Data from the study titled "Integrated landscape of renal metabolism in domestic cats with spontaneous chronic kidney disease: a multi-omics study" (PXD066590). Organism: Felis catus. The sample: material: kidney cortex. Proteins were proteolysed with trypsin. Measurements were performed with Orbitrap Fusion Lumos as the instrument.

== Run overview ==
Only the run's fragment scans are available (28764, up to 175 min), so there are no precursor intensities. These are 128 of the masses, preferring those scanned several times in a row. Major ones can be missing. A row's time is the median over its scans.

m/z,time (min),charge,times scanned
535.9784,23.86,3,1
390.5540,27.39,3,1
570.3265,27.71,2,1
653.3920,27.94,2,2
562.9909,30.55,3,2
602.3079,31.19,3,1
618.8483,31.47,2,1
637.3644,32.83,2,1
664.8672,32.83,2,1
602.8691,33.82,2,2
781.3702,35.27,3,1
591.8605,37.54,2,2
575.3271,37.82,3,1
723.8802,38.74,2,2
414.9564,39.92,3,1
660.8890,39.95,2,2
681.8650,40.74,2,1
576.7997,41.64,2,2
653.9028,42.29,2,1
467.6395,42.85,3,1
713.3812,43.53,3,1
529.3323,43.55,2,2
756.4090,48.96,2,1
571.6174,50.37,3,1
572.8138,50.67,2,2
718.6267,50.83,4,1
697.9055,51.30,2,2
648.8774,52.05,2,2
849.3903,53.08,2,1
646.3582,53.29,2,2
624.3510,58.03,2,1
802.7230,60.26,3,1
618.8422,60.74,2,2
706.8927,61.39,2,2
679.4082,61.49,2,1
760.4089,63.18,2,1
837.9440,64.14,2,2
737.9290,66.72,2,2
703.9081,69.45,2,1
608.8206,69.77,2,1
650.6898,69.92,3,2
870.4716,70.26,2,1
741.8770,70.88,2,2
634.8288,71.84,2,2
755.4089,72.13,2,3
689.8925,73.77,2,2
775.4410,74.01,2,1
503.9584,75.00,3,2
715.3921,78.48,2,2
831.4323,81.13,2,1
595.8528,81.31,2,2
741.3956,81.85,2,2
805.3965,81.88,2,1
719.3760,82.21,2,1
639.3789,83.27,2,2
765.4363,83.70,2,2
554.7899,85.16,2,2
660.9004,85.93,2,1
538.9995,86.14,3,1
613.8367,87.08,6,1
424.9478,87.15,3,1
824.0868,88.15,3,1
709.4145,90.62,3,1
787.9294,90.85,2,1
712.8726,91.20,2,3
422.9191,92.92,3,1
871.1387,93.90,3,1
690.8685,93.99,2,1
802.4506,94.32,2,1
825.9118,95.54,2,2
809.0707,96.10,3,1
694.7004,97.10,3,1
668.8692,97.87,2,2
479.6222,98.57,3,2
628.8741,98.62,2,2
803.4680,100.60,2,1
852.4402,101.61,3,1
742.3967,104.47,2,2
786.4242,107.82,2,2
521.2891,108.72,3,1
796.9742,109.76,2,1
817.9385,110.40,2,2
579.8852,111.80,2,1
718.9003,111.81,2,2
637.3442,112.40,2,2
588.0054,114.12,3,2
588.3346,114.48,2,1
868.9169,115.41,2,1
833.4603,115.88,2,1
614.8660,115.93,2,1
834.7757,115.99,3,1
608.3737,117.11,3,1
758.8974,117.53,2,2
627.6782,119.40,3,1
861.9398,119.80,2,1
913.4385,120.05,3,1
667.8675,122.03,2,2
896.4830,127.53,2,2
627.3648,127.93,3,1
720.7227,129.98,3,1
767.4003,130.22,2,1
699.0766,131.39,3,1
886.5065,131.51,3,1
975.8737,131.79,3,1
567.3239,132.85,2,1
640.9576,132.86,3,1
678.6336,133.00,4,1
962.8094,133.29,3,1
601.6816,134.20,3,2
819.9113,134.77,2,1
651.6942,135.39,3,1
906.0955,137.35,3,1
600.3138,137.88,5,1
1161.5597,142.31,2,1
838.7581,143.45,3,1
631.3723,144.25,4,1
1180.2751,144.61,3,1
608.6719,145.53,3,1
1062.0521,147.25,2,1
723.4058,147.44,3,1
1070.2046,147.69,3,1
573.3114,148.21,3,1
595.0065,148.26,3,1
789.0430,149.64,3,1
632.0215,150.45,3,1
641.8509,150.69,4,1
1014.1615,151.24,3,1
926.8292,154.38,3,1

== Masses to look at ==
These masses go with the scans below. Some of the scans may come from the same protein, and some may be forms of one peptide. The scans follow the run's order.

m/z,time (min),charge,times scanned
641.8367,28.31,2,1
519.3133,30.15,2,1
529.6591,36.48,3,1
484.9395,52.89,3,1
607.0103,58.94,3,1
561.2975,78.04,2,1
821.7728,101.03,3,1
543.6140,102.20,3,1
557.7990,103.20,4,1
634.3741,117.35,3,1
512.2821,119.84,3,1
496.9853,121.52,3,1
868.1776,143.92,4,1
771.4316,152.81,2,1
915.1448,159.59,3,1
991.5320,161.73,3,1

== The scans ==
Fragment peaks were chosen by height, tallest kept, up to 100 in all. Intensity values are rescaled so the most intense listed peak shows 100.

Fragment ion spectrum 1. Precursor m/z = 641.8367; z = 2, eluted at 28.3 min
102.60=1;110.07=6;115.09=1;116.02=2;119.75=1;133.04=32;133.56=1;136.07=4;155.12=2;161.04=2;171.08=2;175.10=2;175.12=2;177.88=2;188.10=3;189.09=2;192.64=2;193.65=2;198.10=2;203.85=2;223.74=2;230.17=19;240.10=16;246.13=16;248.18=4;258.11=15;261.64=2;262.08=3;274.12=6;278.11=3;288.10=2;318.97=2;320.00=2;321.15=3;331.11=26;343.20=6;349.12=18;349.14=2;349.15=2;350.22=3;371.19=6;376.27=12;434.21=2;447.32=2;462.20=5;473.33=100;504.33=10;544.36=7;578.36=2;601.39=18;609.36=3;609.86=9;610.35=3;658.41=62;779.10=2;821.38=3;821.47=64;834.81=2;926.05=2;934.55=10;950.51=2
Interpreted peaks: y1 +K(tmt) 376.27, y2 +P 473.33, y3 +A 544.36, y4 +G 601.39, y5 +G 658.41, y6 +Y 821.47, y7 +I 934.55, b2 +ST 189.09, b3 +C(cam) 349.12, b4 +I 462.20, b2-18 171.08, b3-18 331.11, a4 434.21, int. C(cam)I-28 246.13, int. TC(cam) 262.08, int. C(cam)I 274.12, int. YGG 278.11, int. YGGA 349.15, imm C(cam) 133.04, imm Y 136.07, tag ion 230.17
Candidate sequences: {"STC(cam)IYGGAPK(tmt)": 0.99}
Protein: RNA helicase (DDX17, A0ABI7YED6)

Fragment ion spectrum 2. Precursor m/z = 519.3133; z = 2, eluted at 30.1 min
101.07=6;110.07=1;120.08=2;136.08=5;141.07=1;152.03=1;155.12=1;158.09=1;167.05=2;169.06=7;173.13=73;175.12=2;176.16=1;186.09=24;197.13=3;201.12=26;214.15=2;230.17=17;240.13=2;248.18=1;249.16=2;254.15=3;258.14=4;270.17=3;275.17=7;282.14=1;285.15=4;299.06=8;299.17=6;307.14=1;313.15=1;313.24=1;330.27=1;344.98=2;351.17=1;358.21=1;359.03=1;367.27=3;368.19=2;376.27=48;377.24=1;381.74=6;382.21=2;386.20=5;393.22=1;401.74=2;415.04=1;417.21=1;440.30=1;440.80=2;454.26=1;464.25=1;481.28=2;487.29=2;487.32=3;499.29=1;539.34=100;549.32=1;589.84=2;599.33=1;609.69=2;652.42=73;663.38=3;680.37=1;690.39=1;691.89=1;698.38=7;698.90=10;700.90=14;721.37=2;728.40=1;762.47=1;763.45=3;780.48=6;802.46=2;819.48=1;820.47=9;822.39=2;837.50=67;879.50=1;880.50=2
Interpreted peaks: y1 +K(tmt) 376.27, y2 +Y 539.34, y3 +L 652.42, y4 +Q 780.48, y5 +G 837.50, b2 +TV 201.12, b3 +G 258.14, b4 +Q 386.20, b5 +L 499.29, y4-18 762.47, y4-17 763.45, y5-17 820.47, b3-18 240.13, b4-18 368.19, b5-18 481.28, a2 173.13, a4 358.21, int. GQ-28 158.09, int. GQ 186.09, int. VGQ 285.15, int. GQL 299.17, imm Q 101.07, imm Y 136.08, tag ion 230.17
Candidate sequences: {"TVGQLYK(tmt)": 0.95}
Protein: Myosin-9 (MYH9, A0ABI7YXZ1)

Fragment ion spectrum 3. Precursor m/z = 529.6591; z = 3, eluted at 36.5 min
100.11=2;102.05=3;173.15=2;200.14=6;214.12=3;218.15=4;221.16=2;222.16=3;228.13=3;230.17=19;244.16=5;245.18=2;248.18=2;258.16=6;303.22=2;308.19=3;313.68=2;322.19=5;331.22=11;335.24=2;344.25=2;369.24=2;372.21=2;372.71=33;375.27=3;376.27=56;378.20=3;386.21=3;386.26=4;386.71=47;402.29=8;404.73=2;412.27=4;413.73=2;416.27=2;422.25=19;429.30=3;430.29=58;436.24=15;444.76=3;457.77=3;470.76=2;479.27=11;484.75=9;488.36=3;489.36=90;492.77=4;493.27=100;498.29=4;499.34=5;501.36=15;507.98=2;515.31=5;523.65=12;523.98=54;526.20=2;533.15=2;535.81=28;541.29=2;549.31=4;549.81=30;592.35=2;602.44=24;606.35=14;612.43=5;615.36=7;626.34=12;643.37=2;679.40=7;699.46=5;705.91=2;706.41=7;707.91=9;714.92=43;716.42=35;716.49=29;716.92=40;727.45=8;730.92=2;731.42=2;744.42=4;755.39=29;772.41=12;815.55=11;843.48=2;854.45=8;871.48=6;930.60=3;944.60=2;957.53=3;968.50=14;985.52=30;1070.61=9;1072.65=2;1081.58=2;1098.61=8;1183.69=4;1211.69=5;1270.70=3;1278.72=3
Interpreted peaks: y1 +K(tmt) 376.27, y2 +L 489.36, y2(2+) 245.18, y3 +I 602.44, y4 +N 716.49, y5 +V 815.55, y6 +E 944.60, y7 +Q 1072.65, b2 +(tmt)-RE 515.31, b2(2+) 258.16, b3 +Q 643.37, b3(2+) 322.19, b4 +E 772.41, b4(2+) 386.71, b5 +V 871.48, b5(2+) 436.24, b6 +N 985.52, b6(2+) 493.27, b7 +I 1098.61, b7(2+) 549.81, b8 +L 1211.69, b8(2+) 606.35, y4-17 699.46, y8-18 1183.69, y8-18(2+) 592.35, b2-17 498.29, b3-17 626.34, b3-17(2+) 313.68, b4-17 755.39, b4-17(2+) 378.20, b5-17 854.45, b6-17 968.50, b6-17(2+) 484.75, b7-17 1081.58, b7-17(2+) 541.29, a4 744.42, a5 843.48, a6 957.53, a7 1070.61, parent-18(3+) 523.65, parent-17(3+) 523.98, int. NI-28 200.14, int. VN 214.12, int. NI 228.13, imm E 102.05, tag ion 230.17
Candidate sequences: {"(tmt)-REQEVNILK(tmt)": 0.99}
Protein: Myosin-9 (MYH9, A0ABI7YXZ1)

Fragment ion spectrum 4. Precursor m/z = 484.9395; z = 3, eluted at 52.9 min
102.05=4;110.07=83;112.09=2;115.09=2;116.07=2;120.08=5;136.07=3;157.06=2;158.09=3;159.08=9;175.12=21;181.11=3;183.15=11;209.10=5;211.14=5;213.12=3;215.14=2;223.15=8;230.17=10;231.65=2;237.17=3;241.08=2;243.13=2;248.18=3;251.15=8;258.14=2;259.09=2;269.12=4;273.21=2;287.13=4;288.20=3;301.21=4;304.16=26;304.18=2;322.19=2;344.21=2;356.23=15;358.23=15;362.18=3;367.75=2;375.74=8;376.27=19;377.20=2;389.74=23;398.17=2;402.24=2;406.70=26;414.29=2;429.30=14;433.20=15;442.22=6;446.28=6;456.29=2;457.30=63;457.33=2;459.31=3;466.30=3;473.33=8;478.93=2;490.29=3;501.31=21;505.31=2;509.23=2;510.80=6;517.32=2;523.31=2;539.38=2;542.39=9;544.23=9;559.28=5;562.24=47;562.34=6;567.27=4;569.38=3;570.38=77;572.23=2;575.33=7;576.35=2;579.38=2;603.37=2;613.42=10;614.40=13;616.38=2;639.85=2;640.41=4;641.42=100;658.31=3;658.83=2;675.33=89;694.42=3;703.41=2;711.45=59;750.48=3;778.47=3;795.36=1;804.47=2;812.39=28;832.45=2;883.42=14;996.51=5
Interpreted peaks: y1 +R 175.12, y2 +E 304.16, y3 +E 433.20, y4 +E 562.24, y5 +L 675.33, y6 +H 812.39, y6(2+) 406.70, y7 +A 883.42, y7(2+) 442.22, y8 +L 996.51, b1 +(tmt)-A 301.21, b2 +G 358.23, b3 +V 457.30, b4 +L 570.38, b5 +A 641.42, b6 +H 778.47, b6(2+) 389.74, b7(2+) +L 446.28, b8(2+) +E 510.80, b9(2+) +E 575.33, b10(2+) +E 639.85, y1-17 158.09, y2-17 287.13, y4-18 544.23, y5-17 658.31, y6-17 795.36, a1 273.21, a3 429.30, a4 542.39, a5 613.42, a6 750.48, parent-18(3+) 478.93, int. AH-28 181.11, int. AH 209.10, int. LE-28 215.14, int. HL-28 223.15, int. EE-18 241.08, int. LE 243.13, int. HL 251.15, int. EE 259.09, int. LAH 322.19, int. HLEE 509.23, imm E 102.05, imm H 110.07, imm R-17 112.09, tag ion 230.17
Candidate sequences: {"(tmt)-AGVLAHLEEER": 0.99}
Protein: Myosin-9 (MYH9, A0ABI7YXZ1)

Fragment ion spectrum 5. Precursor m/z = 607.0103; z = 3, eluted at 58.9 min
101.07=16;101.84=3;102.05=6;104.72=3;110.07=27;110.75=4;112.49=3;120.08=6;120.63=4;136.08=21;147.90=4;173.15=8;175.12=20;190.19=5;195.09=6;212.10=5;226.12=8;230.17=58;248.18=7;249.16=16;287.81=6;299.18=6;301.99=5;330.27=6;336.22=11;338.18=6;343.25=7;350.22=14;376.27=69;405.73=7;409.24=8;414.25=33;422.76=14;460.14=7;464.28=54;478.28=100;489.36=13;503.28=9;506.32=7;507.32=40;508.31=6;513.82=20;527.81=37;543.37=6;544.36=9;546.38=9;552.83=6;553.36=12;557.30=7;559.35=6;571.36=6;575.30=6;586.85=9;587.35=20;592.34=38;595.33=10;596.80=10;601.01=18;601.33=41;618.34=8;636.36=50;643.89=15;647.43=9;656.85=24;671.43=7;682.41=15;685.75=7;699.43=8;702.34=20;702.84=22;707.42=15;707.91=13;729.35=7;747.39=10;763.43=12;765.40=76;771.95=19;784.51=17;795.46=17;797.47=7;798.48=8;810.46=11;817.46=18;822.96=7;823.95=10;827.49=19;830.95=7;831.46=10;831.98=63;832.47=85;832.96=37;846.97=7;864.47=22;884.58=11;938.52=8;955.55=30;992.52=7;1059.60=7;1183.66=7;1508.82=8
Interpreted peaks: y1 +K(tmt) 376.27, y2 +M 507.32, y3 +E 636.36, y4 +E 765.40, y5 +V 864.47, y6 +Q 992.52, b4 699.43, b4(2+) 350.22, b5 +Q 827.49, b5(2+) 414.25, b6 +Q 955.55, b6(2+) 478.28, b7(2+) +V 527.81, b8 +E 1183.66, b8(2+) 592.34, b9(2+) +E 656.85, y3-18 618.34, y4-18 747.39, b3-17 553.36, b4-17 682.41, b5-17 810.46, b5-17(2+) 405.73, b6-17 938.52, parent-18(3+) 601.01, parent-17(3+) 601.33, imm Q 101.07, imm E 102.05, tag ion 230.17
Candidate sequences: {"(tmt)-RALEQQVEEMK(tmt)": 0.99}
Protein: Myosin-9 (MYH9, A0ABI7YXZ1)

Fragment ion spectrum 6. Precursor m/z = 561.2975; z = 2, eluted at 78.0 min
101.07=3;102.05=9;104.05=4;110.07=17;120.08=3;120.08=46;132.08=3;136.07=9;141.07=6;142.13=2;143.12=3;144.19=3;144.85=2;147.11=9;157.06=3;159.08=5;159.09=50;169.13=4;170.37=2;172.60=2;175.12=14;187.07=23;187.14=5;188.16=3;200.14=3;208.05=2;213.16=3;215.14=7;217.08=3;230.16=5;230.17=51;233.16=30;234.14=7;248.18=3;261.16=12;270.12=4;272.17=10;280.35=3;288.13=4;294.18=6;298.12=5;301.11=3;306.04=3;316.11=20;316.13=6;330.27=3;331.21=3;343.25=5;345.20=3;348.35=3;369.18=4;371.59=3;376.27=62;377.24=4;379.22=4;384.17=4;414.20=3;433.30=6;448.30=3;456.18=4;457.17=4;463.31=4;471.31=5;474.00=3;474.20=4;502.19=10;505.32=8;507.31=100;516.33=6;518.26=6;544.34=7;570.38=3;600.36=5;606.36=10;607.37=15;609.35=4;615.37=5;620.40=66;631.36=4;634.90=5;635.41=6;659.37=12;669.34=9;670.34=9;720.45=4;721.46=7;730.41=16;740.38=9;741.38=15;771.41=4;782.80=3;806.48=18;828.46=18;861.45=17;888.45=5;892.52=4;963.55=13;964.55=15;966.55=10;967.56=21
Interpreted peaks: y1 +K(tmt) 376.27, y2 +M 507.31, y3 +L 620.40, y4 +W 806.48, b2 +AD 187.07, b3 +E 316.11, b4 +W 502.19, a2 159.08, a4 474.20, imm E 102.05, imm M 104.05, imm W 159.09, tag ion 230.17
Candidate sequences: {"ADEWLMK(tmt)": 0.95}
Protein: Myosin-9 (MYH9, A0ABI7YXZ1)

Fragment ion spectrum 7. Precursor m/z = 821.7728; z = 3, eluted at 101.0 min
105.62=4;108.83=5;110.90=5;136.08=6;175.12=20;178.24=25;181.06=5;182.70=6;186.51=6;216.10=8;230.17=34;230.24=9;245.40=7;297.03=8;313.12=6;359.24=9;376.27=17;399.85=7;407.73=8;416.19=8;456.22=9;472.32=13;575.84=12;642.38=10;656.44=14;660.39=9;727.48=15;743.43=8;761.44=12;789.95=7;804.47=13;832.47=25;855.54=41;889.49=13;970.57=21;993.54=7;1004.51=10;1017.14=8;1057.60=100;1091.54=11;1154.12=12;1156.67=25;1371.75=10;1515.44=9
Interpreted peaks: none
Candidate sequences: no peptide assigned

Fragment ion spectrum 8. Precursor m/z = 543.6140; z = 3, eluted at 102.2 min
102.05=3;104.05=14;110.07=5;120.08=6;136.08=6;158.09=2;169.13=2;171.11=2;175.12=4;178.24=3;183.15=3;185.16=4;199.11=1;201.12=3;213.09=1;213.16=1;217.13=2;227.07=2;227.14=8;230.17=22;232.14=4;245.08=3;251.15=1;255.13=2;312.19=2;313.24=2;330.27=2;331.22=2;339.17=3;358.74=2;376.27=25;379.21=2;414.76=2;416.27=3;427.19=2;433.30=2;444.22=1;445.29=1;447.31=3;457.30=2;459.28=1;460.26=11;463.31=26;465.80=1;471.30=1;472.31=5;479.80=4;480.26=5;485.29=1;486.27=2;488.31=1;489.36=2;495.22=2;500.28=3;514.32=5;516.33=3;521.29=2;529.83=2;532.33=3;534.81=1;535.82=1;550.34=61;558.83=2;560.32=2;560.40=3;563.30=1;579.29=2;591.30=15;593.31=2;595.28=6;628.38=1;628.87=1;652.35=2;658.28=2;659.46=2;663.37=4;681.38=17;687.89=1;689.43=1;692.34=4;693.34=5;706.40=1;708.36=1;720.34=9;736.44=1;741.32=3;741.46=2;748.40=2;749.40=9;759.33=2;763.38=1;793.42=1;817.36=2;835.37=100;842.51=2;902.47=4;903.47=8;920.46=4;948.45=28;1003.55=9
Interpreted peaks: y1 +K(tmt) 376.27, y2 +S 463.31, y3 +S 550.34, y4 +M 681.38, b1 +(tmt)-T 331.22, b2 +E 460.26, b3 +M 591.30, b4 +E 720.34, b5 +D 835.37, b6 +L 948.45, y2-18 445.29, y3-18 532.33, y4-18 663.37, b5-18 817.36, a3 563.30, a6 920.46, int. ED-18 227.07, int. ED 245.08, imm E 102.05, imm M 104.05, tag ion 230.17
Candidate sequences: {"(tmt)-TEMEDLMSSK(tmt)": 0.99}
Protein: Myosin-9 (MYH9, A0ABI7YXZ1)

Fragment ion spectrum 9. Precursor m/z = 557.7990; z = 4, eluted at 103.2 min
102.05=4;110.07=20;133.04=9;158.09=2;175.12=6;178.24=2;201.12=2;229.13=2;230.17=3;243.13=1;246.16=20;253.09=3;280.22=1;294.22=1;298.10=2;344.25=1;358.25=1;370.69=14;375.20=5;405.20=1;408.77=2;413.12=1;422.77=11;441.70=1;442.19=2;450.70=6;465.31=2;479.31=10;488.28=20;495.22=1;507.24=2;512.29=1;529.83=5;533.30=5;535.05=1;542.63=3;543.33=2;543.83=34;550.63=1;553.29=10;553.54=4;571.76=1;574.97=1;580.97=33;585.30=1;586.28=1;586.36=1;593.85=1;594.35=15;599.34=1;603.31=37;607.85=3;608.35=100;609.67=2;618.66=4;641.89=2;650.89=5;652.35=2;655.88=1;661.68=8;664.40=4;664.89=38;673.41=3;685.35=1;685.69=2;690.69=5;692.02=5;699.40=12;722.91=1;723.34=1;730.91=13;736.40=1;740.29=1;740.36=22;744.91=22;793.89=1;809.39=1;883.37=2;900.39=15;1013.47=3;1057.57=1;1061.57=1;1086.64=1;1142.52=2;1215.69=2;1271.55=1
Interpreted peaks: y1 +R 175.12, y2 +A 246.16, y3 +E 375.20, y4 +L 488.28, y5 +D 603.31, y6 +H 740.36, y6(2+) 370.69, y7 +C(cam) 900.39, y7(2+) 450.70, y8 +I 1013.47, y8(2+) 507.24, y9 +E 1142.52, y9(2+) 571.76, b1(2+) +(tmt)-K(tmt) 294.22, b2(2+) +Q 358.25, b3(2+) +E 422.77, b4(2+) +L 479.31, b5 +E 1086.64, b5(2+) 543.83, b6 +E 1215.69, b6(2+) 608.35, b7(2+) +I 664.89, b8(2+) +C(cam) 744.91, b9(3+) +H 542.63, b10(3+) +D 580.97, b11(3+) +L 618.66, b12(3+) +E 661.68, b13(3+) +A 685.35, y1-17 158.09, y2-17 229.13, y5-18 585.30, y5-17 586.28, y6-17 723.34, y7-17 883.37, y7-18(2+) 441.70, y7-17(2+) 442.19, b6-18(2+) 599.34, b7-18(2+) 655.88, b8-17(2+) 736.40, parent-18(4+) 553.29, parent-17(4+) 553.54, int. EL 243.13, int. HD 253.09, int. C(cam)H 298.10, int. C(cam)HD 413.12, int. HDLE 495.22, imm E 102.05, imm H 110.07, imm C(cam) 133.04, tag ion 230.17, b13(3+)+i 685.69
Candidate sequences: {"(tmt)-K(tmt)QELEEIC(cam)HDLEAR": 0.99}
Protein: Myosin-9 (MYH9, A0ABI7YXZ1)

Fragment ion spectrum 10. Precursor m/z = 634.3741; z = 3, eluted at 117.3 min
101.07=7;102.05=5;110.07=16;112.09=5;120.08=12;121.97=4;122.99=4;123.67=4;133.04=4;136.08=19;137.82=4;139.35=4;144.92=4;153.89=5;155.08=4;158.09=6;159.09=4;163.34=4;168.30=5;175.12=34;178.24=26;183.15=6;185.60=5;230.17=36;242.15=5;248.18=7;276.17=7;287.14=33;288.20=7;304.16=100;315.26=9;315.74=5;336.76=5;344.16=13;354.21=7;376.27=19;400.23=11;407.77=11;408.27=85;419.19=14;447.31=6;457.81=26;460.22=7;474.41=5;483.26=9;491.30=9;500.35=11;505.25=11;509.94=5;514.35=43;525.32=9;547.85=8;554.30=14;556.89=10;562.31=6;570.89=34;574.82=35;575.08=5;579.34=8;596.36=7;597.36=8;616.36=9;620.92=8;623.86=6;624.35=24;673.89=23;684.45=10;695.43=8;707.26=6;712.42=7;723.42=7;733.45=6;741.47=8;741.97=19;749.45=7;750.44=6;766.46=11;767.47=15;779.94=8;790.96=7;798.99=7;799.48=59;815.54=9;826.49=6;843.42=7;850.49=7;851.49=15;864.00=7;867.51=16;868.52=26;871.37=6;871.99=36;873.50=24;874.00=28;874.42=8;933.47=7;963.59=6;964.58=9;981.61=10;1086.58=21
Interpreted peaks: y1 +R 175.12, y2 +E 304.16, y3 +D 419.19, y7 874.42, y9 +VL 1086.58, y11(2+) +K(tmt)D 779.94, b3 +(tmt)-LK(tmt)D 815.54, b3(2+) 408.27, b4(2+) +V 457.81, b5(2+) +L 514.35, b6(2+) +L 570.89, b8(2+) +QV 684.45, b9(2+) +D 741.97, b10(2+) +D 799.48, b11(2+) +E 864.00, y1-17 158.09, b9-17(2+) 733.45, b10-17(2+) 790.96, a1 315.26, imm Q 101.07, imm E 102.05, imm R-17 112.09, tag ion 230.17
Candidate sequences: {"(tmt)-LK(tmt)DVLLQVDDER": 0.99}
Protein: Myosin-9 (MYH9, A0ABI7YXZ1)

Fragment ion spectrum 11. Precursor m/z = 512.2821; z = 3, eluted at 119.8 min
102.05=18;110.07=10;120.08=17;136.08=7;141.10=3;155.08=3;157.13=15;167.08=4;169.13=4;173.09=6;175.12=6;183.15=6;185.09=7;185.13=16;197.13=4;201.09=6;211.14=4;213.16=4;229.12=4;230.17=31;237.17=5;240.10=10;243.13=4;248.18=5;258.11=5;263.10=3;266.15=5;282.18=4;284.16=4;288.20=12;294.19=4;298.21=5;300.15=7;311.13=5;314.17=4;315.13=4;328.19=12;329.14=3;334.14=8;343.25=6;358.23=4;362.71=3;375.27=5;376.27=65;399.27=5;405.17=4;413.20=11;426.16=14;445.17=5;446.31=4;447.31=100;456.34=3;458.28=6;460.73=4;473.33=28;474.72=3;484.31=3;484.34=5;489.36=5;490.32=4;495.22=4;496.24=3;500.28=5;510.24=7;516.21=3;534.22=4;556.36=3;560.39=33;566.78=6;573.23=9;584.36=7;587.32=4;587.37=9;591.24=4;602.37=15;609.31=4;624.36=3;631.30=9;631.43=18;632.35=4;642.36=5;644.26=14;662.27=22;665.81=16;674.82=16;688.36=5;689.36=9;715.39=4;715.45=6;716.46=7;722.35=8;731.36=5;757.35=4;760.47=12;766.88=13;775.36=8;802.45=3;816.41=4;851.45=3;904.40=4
Interpreted peaks: y1 +K(tmt) 376.27, y2 +A 447.31, y3 +L 560.39, y4 +A 631.43, y5 +E 760.47, b2 +EQ 258.11, b3 +A 329.14, b5 +DF 591.24, b6 +A 662.27, b7 +I 775.36, b8 +E 904.40, b2-18 240.10, b3-18 311.13, b4-18 426.16, b5-18 573.23, b6-18 644.26, b7-18 757.35, a1 102.05, int. AI-28 157.13, int. EA-28 173.09, int. AI 185.13, int. EA 201.09, int. IE 243.13, int. DF 263.10, int. AIE 314.17, int. QAD 315.13, int. ADF 334.14, int. ADFA 405.17, imm F 120.08, tag ion 230.17
Candidate sequences: {"EQADFAIEALAK(tmt)": 0.50, "EQADFALEALAK(tmt)": 0.50}
Protein: Myosin-9 (MYH9, A0ABI7YXZ1)

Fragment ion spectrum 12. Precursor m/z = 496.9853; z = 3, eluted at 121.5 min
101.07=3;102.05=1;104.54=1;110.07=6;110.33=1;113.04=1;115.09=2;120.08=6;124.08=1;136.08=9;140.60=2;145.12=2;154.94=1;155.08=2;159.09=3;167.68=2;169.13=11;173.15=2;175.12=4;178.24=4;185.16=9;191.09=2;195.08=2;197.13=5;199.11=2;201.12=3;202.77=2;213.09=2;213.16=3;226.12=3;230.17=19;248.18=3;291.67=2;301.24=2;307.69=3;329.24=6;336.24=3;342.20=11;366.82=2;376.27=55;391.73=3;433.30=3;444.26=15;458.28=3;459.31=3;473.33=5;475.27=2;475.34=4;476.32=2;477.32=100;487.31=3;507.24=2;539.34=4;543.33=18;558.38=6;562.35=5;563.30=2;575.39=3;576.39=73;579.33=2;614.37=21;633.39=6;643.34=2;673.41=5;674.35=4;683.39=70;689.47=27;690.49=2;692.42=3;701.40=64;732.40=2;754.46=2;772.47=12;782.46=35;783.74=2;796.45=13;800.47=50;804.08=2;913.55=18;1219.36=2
Interpreted peaks: y1 +K(tmt) 376.27, y2 +T 477.32, y3 +V 576.39, y4 +I 689.47, b1 +(tmt)-V 329.24, b2 +D 444.26, b3 +V 543.33, b4 +A 614.37, b5 +S 701.40, b6 +V 800.47, b7 +I 913.55, y2-18 459.31, y3-18 558.38, y4-18(2+) 336.24, b5-18 683.39, b6-18 782.46, a1 301.24, a5 673.41, a6 772.47, int. VI-28 185.16, int. VT 201.12, int. VI 213.16, tag ion 230.17
Candidate sequences: {"(tmt)-VDVASVIVTK(tmt)": 0.99}
Protein: Signal recognition particle 54 kDa protein (SRP54, A0ABI7X0U8)

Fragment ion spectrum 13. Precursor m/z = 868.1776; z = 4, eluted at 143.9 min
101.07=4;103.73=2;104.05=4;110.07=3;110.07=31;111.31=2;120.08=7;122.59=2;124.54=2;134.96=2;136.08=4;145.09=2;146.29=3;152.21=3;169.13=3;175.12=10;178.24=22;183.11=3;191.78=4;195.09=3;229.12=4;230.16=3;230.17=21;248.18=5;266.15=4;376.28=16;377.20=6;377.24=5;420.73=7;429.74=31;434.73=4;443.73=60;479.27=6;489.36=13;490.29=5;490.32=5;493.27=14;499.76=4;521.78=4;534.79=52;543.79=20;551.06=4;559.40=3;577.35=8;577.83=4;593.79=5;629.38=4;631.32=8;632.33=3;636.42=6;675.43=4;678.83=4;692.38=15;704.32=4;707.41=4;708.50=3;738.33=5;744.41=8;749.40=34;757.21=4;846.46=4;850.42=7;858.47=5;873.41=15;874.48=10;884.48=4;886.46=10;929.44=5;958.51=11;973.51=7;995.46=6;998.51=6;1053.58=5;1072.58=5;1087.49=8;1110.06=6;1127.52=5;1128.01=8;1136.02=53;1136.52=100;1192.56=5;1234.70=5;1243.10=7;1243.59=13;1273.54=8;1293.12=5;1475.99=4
Interpreted peaks: y1 +R 175.12, y3 +AM 377.20, y6 +TME 738.33, y10 1273.54, y12(2+) +K(tmt)D 873.41, y16(2+) 1087.49, y17(2+) +P 1136.02, y18(2+) +I 1192.56, y19(2+) +T 1243.10, b1 +(tmt)-F 377.24, b2 +L 490.32, b3 +S 577.35, b4 +N(deam) 692.38, b5 +G 749.40, b6 +H 886.46, b6(2+) 443.73, b7(2+) +V 493.27, b8(2+) +T 543.79, y17-17(2+) 1127.52, b6-18(2+) 434.73, b8-18(2+) 534.79, a6 858.47, int. GH 195.09, imm Q 101.07, imm M 104.05, imm H 110.07, imm F 120.08, tag ion 230.17, y17-17(2+)+i 1128.01, y17(2+)+i 1136.52, y19(2+)+i 1243.59
Candidate sequences: {"(tmt)-FLSN(deam)GHVTIPGQQDK(tmt)DMFQETMEAMR": 0.99}
Protein: Myosin-9 (MYH9, A0ABI7YXZ1)

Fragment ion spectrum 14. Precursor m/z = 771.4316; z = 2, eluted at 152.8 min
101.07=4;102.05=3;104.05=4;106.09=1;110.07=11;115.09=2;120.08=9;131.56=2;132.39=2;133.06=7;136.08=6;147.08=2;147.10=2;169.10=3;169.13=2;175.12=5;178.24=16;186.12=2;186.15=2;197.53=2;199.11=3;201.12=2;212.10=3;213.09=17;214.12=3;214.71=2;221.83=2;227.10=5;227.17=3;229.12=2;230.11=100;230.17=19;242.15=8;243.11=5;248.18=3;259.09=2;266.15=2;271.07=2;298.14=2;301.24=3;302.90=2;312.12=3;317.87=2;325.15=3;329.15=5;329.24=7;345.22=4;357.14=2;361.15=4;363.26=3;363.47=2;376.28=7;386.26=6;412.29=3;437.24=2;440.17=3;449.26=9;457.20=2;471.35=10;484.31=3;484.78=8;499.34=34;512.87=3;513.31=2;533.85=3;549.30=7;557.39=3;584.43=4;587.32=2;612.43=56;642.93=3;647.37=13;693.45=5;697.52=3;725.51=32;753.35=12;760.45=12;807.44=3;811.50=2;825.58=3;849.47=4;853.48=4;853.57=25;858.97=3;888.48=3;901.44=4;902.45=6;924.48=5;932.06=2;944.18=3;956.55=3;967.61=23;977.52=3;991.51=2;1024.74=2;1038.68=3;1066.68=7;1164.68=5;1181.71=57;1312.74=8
Interpreted peaks: y1 +N 133.06, y2 +P 230.11, y3 +M 361.15, b1 +(tmt)-V 329.24, b2 +G 386.26, b3 +L 499.34, b4 +I 612.43, b5 +L 725.51, b6 +Q 853.57, b7 +N 967.61, b8 +V 1066.68, b9 +D 1181.71, b10 +M 1312.74, y2-18 212.10, y2-17 213.09, b9-17 1164.68, a1 301.24, a3 471.35, a4 584.43, a5 697.52, a6 825.58, a8 1038.68, int. NV-28 186.12, int. NV 214.12, int. LI 227.17, int. LQ 242.15, int. QN 243.11, int. NVD 329.15, int. QNVD 457.20, imm Q 101.07, imm M 104.05, tag ion 230.17
Candidate sequences: {"(tmt)-VGLILQNVDMPN": 0.99}
Protein: 1,4-alpha-glucan-branching enzyme (GBE1, Q6T308)

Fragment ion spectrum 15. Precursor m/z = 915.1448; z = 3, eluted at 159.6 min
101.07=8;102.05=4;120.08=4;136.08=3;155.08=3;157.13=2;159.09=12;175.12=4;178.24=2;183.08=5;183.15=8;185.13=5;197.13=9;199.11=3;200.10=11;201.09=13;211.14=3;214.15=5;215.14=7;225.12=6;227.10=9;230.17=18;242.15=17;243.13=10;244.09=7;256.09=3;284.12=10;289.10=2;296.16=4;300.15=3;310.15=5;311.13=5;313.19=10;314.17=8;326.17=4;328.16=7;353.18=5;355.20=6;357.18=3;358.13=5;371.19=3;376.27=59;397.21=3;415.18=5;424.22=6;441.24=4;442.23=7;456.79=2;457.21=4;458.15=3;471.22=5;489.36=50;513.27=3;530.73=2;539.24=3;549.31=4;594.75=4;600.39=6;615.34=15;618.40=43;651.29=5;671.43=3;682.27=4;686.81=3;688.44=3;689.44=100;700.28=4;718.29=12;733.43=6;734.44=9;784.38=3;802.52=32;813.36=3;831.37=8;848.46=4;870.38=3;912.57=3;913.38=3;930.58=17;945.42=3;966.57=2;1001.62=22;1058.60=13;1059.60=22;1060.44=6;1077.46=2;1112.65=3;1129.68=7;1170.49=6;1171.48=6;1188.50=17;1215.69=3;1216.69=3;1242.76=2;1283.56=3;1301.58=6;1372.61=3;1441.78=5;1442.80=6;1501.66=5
Interpreted peaks: y1 +K(tmt) 376.27, y2 +L 489.36, y3 +E 618.40, y4 +A 689.44, y5 +I 802.52, y6 +Q 930.58, y7 +A 1001.62, y8 +Q 1129.68, y9 +L 1242.76, b2 +LE 243.13, b3 +G 300.15, b4 +D 415.18, b7 +STD 718.29, b8 +L 831.37, b9 +N 945.42, b10 +D 1060.44, b11 +Q 1188.50, b12 +I 1301.58, b13 +A 1372.61, b14 +E 1501.66, y3-18 600.39, y4-18 671.43, y6-18 912.57, y6-18(2+) 456.79, y8-17 1112.65, b2-18 225.12, b7-18 700.28, b8-18 813.36, b11-18 1170.49, b11-17 1171.48, b12-18 1283.56, a2 215.14, int. IA-28 157.13, int. AE-18 183.08, int. IA 185.13, int. QA 200.10, int. AE 201.09, int. QI-28 214.15, int. QI 242.15, int. DQ 244.09, int. IAE-18 296.16, int. QIA 313.19, int. IAE 314.17, int. QAQ 328.16, int. ELQ-18 353.18, int. DQI 357.18, int. NDQ 358.13, int. ELQ 371.19, int. LQAQ 441.24, int. QIAE 442.23, int. LNDQ 471.22, imm Q 101.07, imm E 102.05, tag ion 230.17
Candidate sequences: {"LEGDSTDLNDQIAELQAQIAELK(tmt)": 0.99}
Protein: Myosin-9 (MYH9, A0ABI7YXZ1)

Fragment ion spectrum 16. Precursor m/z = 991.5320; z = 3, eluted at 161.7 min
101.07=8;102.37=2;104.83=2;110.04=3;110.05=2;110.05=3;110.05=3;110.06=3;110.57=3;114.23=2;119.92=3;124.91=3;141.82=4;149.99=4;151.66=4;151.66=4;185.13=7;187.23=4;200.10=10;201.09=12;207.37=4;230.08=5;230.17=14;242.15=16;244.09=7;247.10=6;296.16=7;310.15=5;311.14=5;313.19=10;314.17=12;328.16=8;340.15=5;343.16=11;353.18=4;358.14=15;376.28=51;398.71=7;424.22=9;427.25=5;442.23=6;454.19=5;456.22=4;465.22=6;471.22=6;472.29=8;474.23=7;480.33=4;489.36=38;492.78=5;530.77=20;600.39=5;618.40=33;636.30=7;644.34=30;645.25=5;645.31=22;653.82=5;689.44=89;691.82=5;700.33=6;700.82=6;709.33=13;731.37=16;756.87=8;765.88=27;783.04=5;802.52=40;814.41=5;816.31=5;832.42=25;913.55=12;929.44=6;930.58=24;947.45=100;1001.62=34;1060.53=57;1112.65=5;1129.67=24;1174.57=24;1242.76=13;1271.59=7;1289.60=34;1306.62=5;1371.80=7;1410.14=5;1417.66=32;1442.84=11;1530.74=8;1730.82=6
Relative to scan 15, the neutral mass is about 229.16 Da heavier. Recurring here: scan 15's y2, y3, y4, y5, y6, y7, y8 and y9. Shifted by that mass: scan 15's b2 to 472.29, b4 to 644.34, b7 to 947.45, b8 to 1060.53, b9 to 1174.57.
Interpreted peaks: y1 +K(tmt) 376.28, y2 +L 489.36, y3 +E 618.40, y4 +A 689.44, y5 +I 802.52, y6 +Q 930.58, y7 +A 1001.62, y8 +Q 1129.67, y9 +L 1242.76, y10 +E 1371.80, y11 +A 1442.84, b2 +(tmt)-LE 472.29, b4 +GD 644.34, b5 +S 731.37, b6 +T 832.42, b7 +D 947.45, b8 +L 1060.53, b9 +N 1174.57, b10 +D 1289.60, b11 +Q 1417.66, b12 +I 1530.74, b14 +AE 1730.82, y3-18 600.39, y6-17 913.55, y8-17 1112.65, b6-18 814.41, b7-18 929.44, b10-18 1271.59, int. IA 185.13, int. QA 200.10, int. AE 201.09, int. ND 230.08, int. QI 242.15, int. DQ 244.09, int. IAE-18 296.16, int. QIA 313.19, int. IAE 314.17, int. QAQ 328.16, int. DLN 343.16, int. NDQ 358.14, int. IAEL 427.25, int. QIAE 442.23, int. LNDQ 471.22, imm Q 101.07, tag ion 230.17
Candidate sequences: {"(tmt)-LEGDSTDLNDQIAELQAQIAELK(tmt)": 0.99}
Protein: Myosin-9 (MYH9, A0ABI7YXZ1)

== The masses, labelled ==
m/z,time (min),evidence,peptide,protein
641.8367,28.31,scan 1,STC(cam)IYGGAPK(tmt),DDX17
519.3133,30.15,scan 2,TVGQLYK(tmt),MYH9
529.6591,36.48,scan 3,(tmt)-REQEVNILK(tmt),MYH9
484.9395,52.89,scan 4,(tmt)-AGVLAHLEEER,MYH9
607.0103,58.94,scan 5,(tmt)-RALEQQVEEMK(tmt),MYH9
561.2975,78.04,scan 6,ADEWLMK(tmt),MYH9
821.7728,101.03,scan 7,unknown,-
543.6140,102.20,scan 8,(tmt)-TEMEDLMSSK(tmt),MYH9
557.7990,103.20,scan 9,(tmt)-K(tmt)QELEEIC(cam)HDLEAR,MYH9
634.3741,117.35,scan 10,(tmt)-LK(tmt)DVLLQVDDER,MYH9
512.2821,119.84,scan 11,EQADFAIEALAK(tmt) (I or L uncertain),MYH9
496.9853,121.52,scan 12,(tmt)-VDVASVIVTK(tmt),SRP54
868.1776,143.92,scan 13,(tmt)-FLSN(deam)GHVTIPGQQDK(tmt)DMFQETMEAMR,MYH9
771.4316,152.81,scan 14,(tmt)-VGLILQNVDMPN,GBE1
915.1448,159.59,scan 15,LEGDSTDLNDQIAELQAQIAELK(tmt),MYH9
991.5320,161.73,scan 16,(tmt)-LEGDSTDLNDQIAELQAQIAELK(tmt),MYH9

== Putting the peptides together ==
- Scans 2, 3, 4, 5, 6, 8, 9, 10, 11, 13, 15 and 16: 11 peptides of Myosin-9 (MYH9, A0ABI7YXZ1). These scans cover residues 302-327, 408-419, 581-587, 666-672, 786-796, 931-944, 1074-1096, 1186-1194, 1525-1534, 1549-1559 and 1865-1876 of its 1981 residues.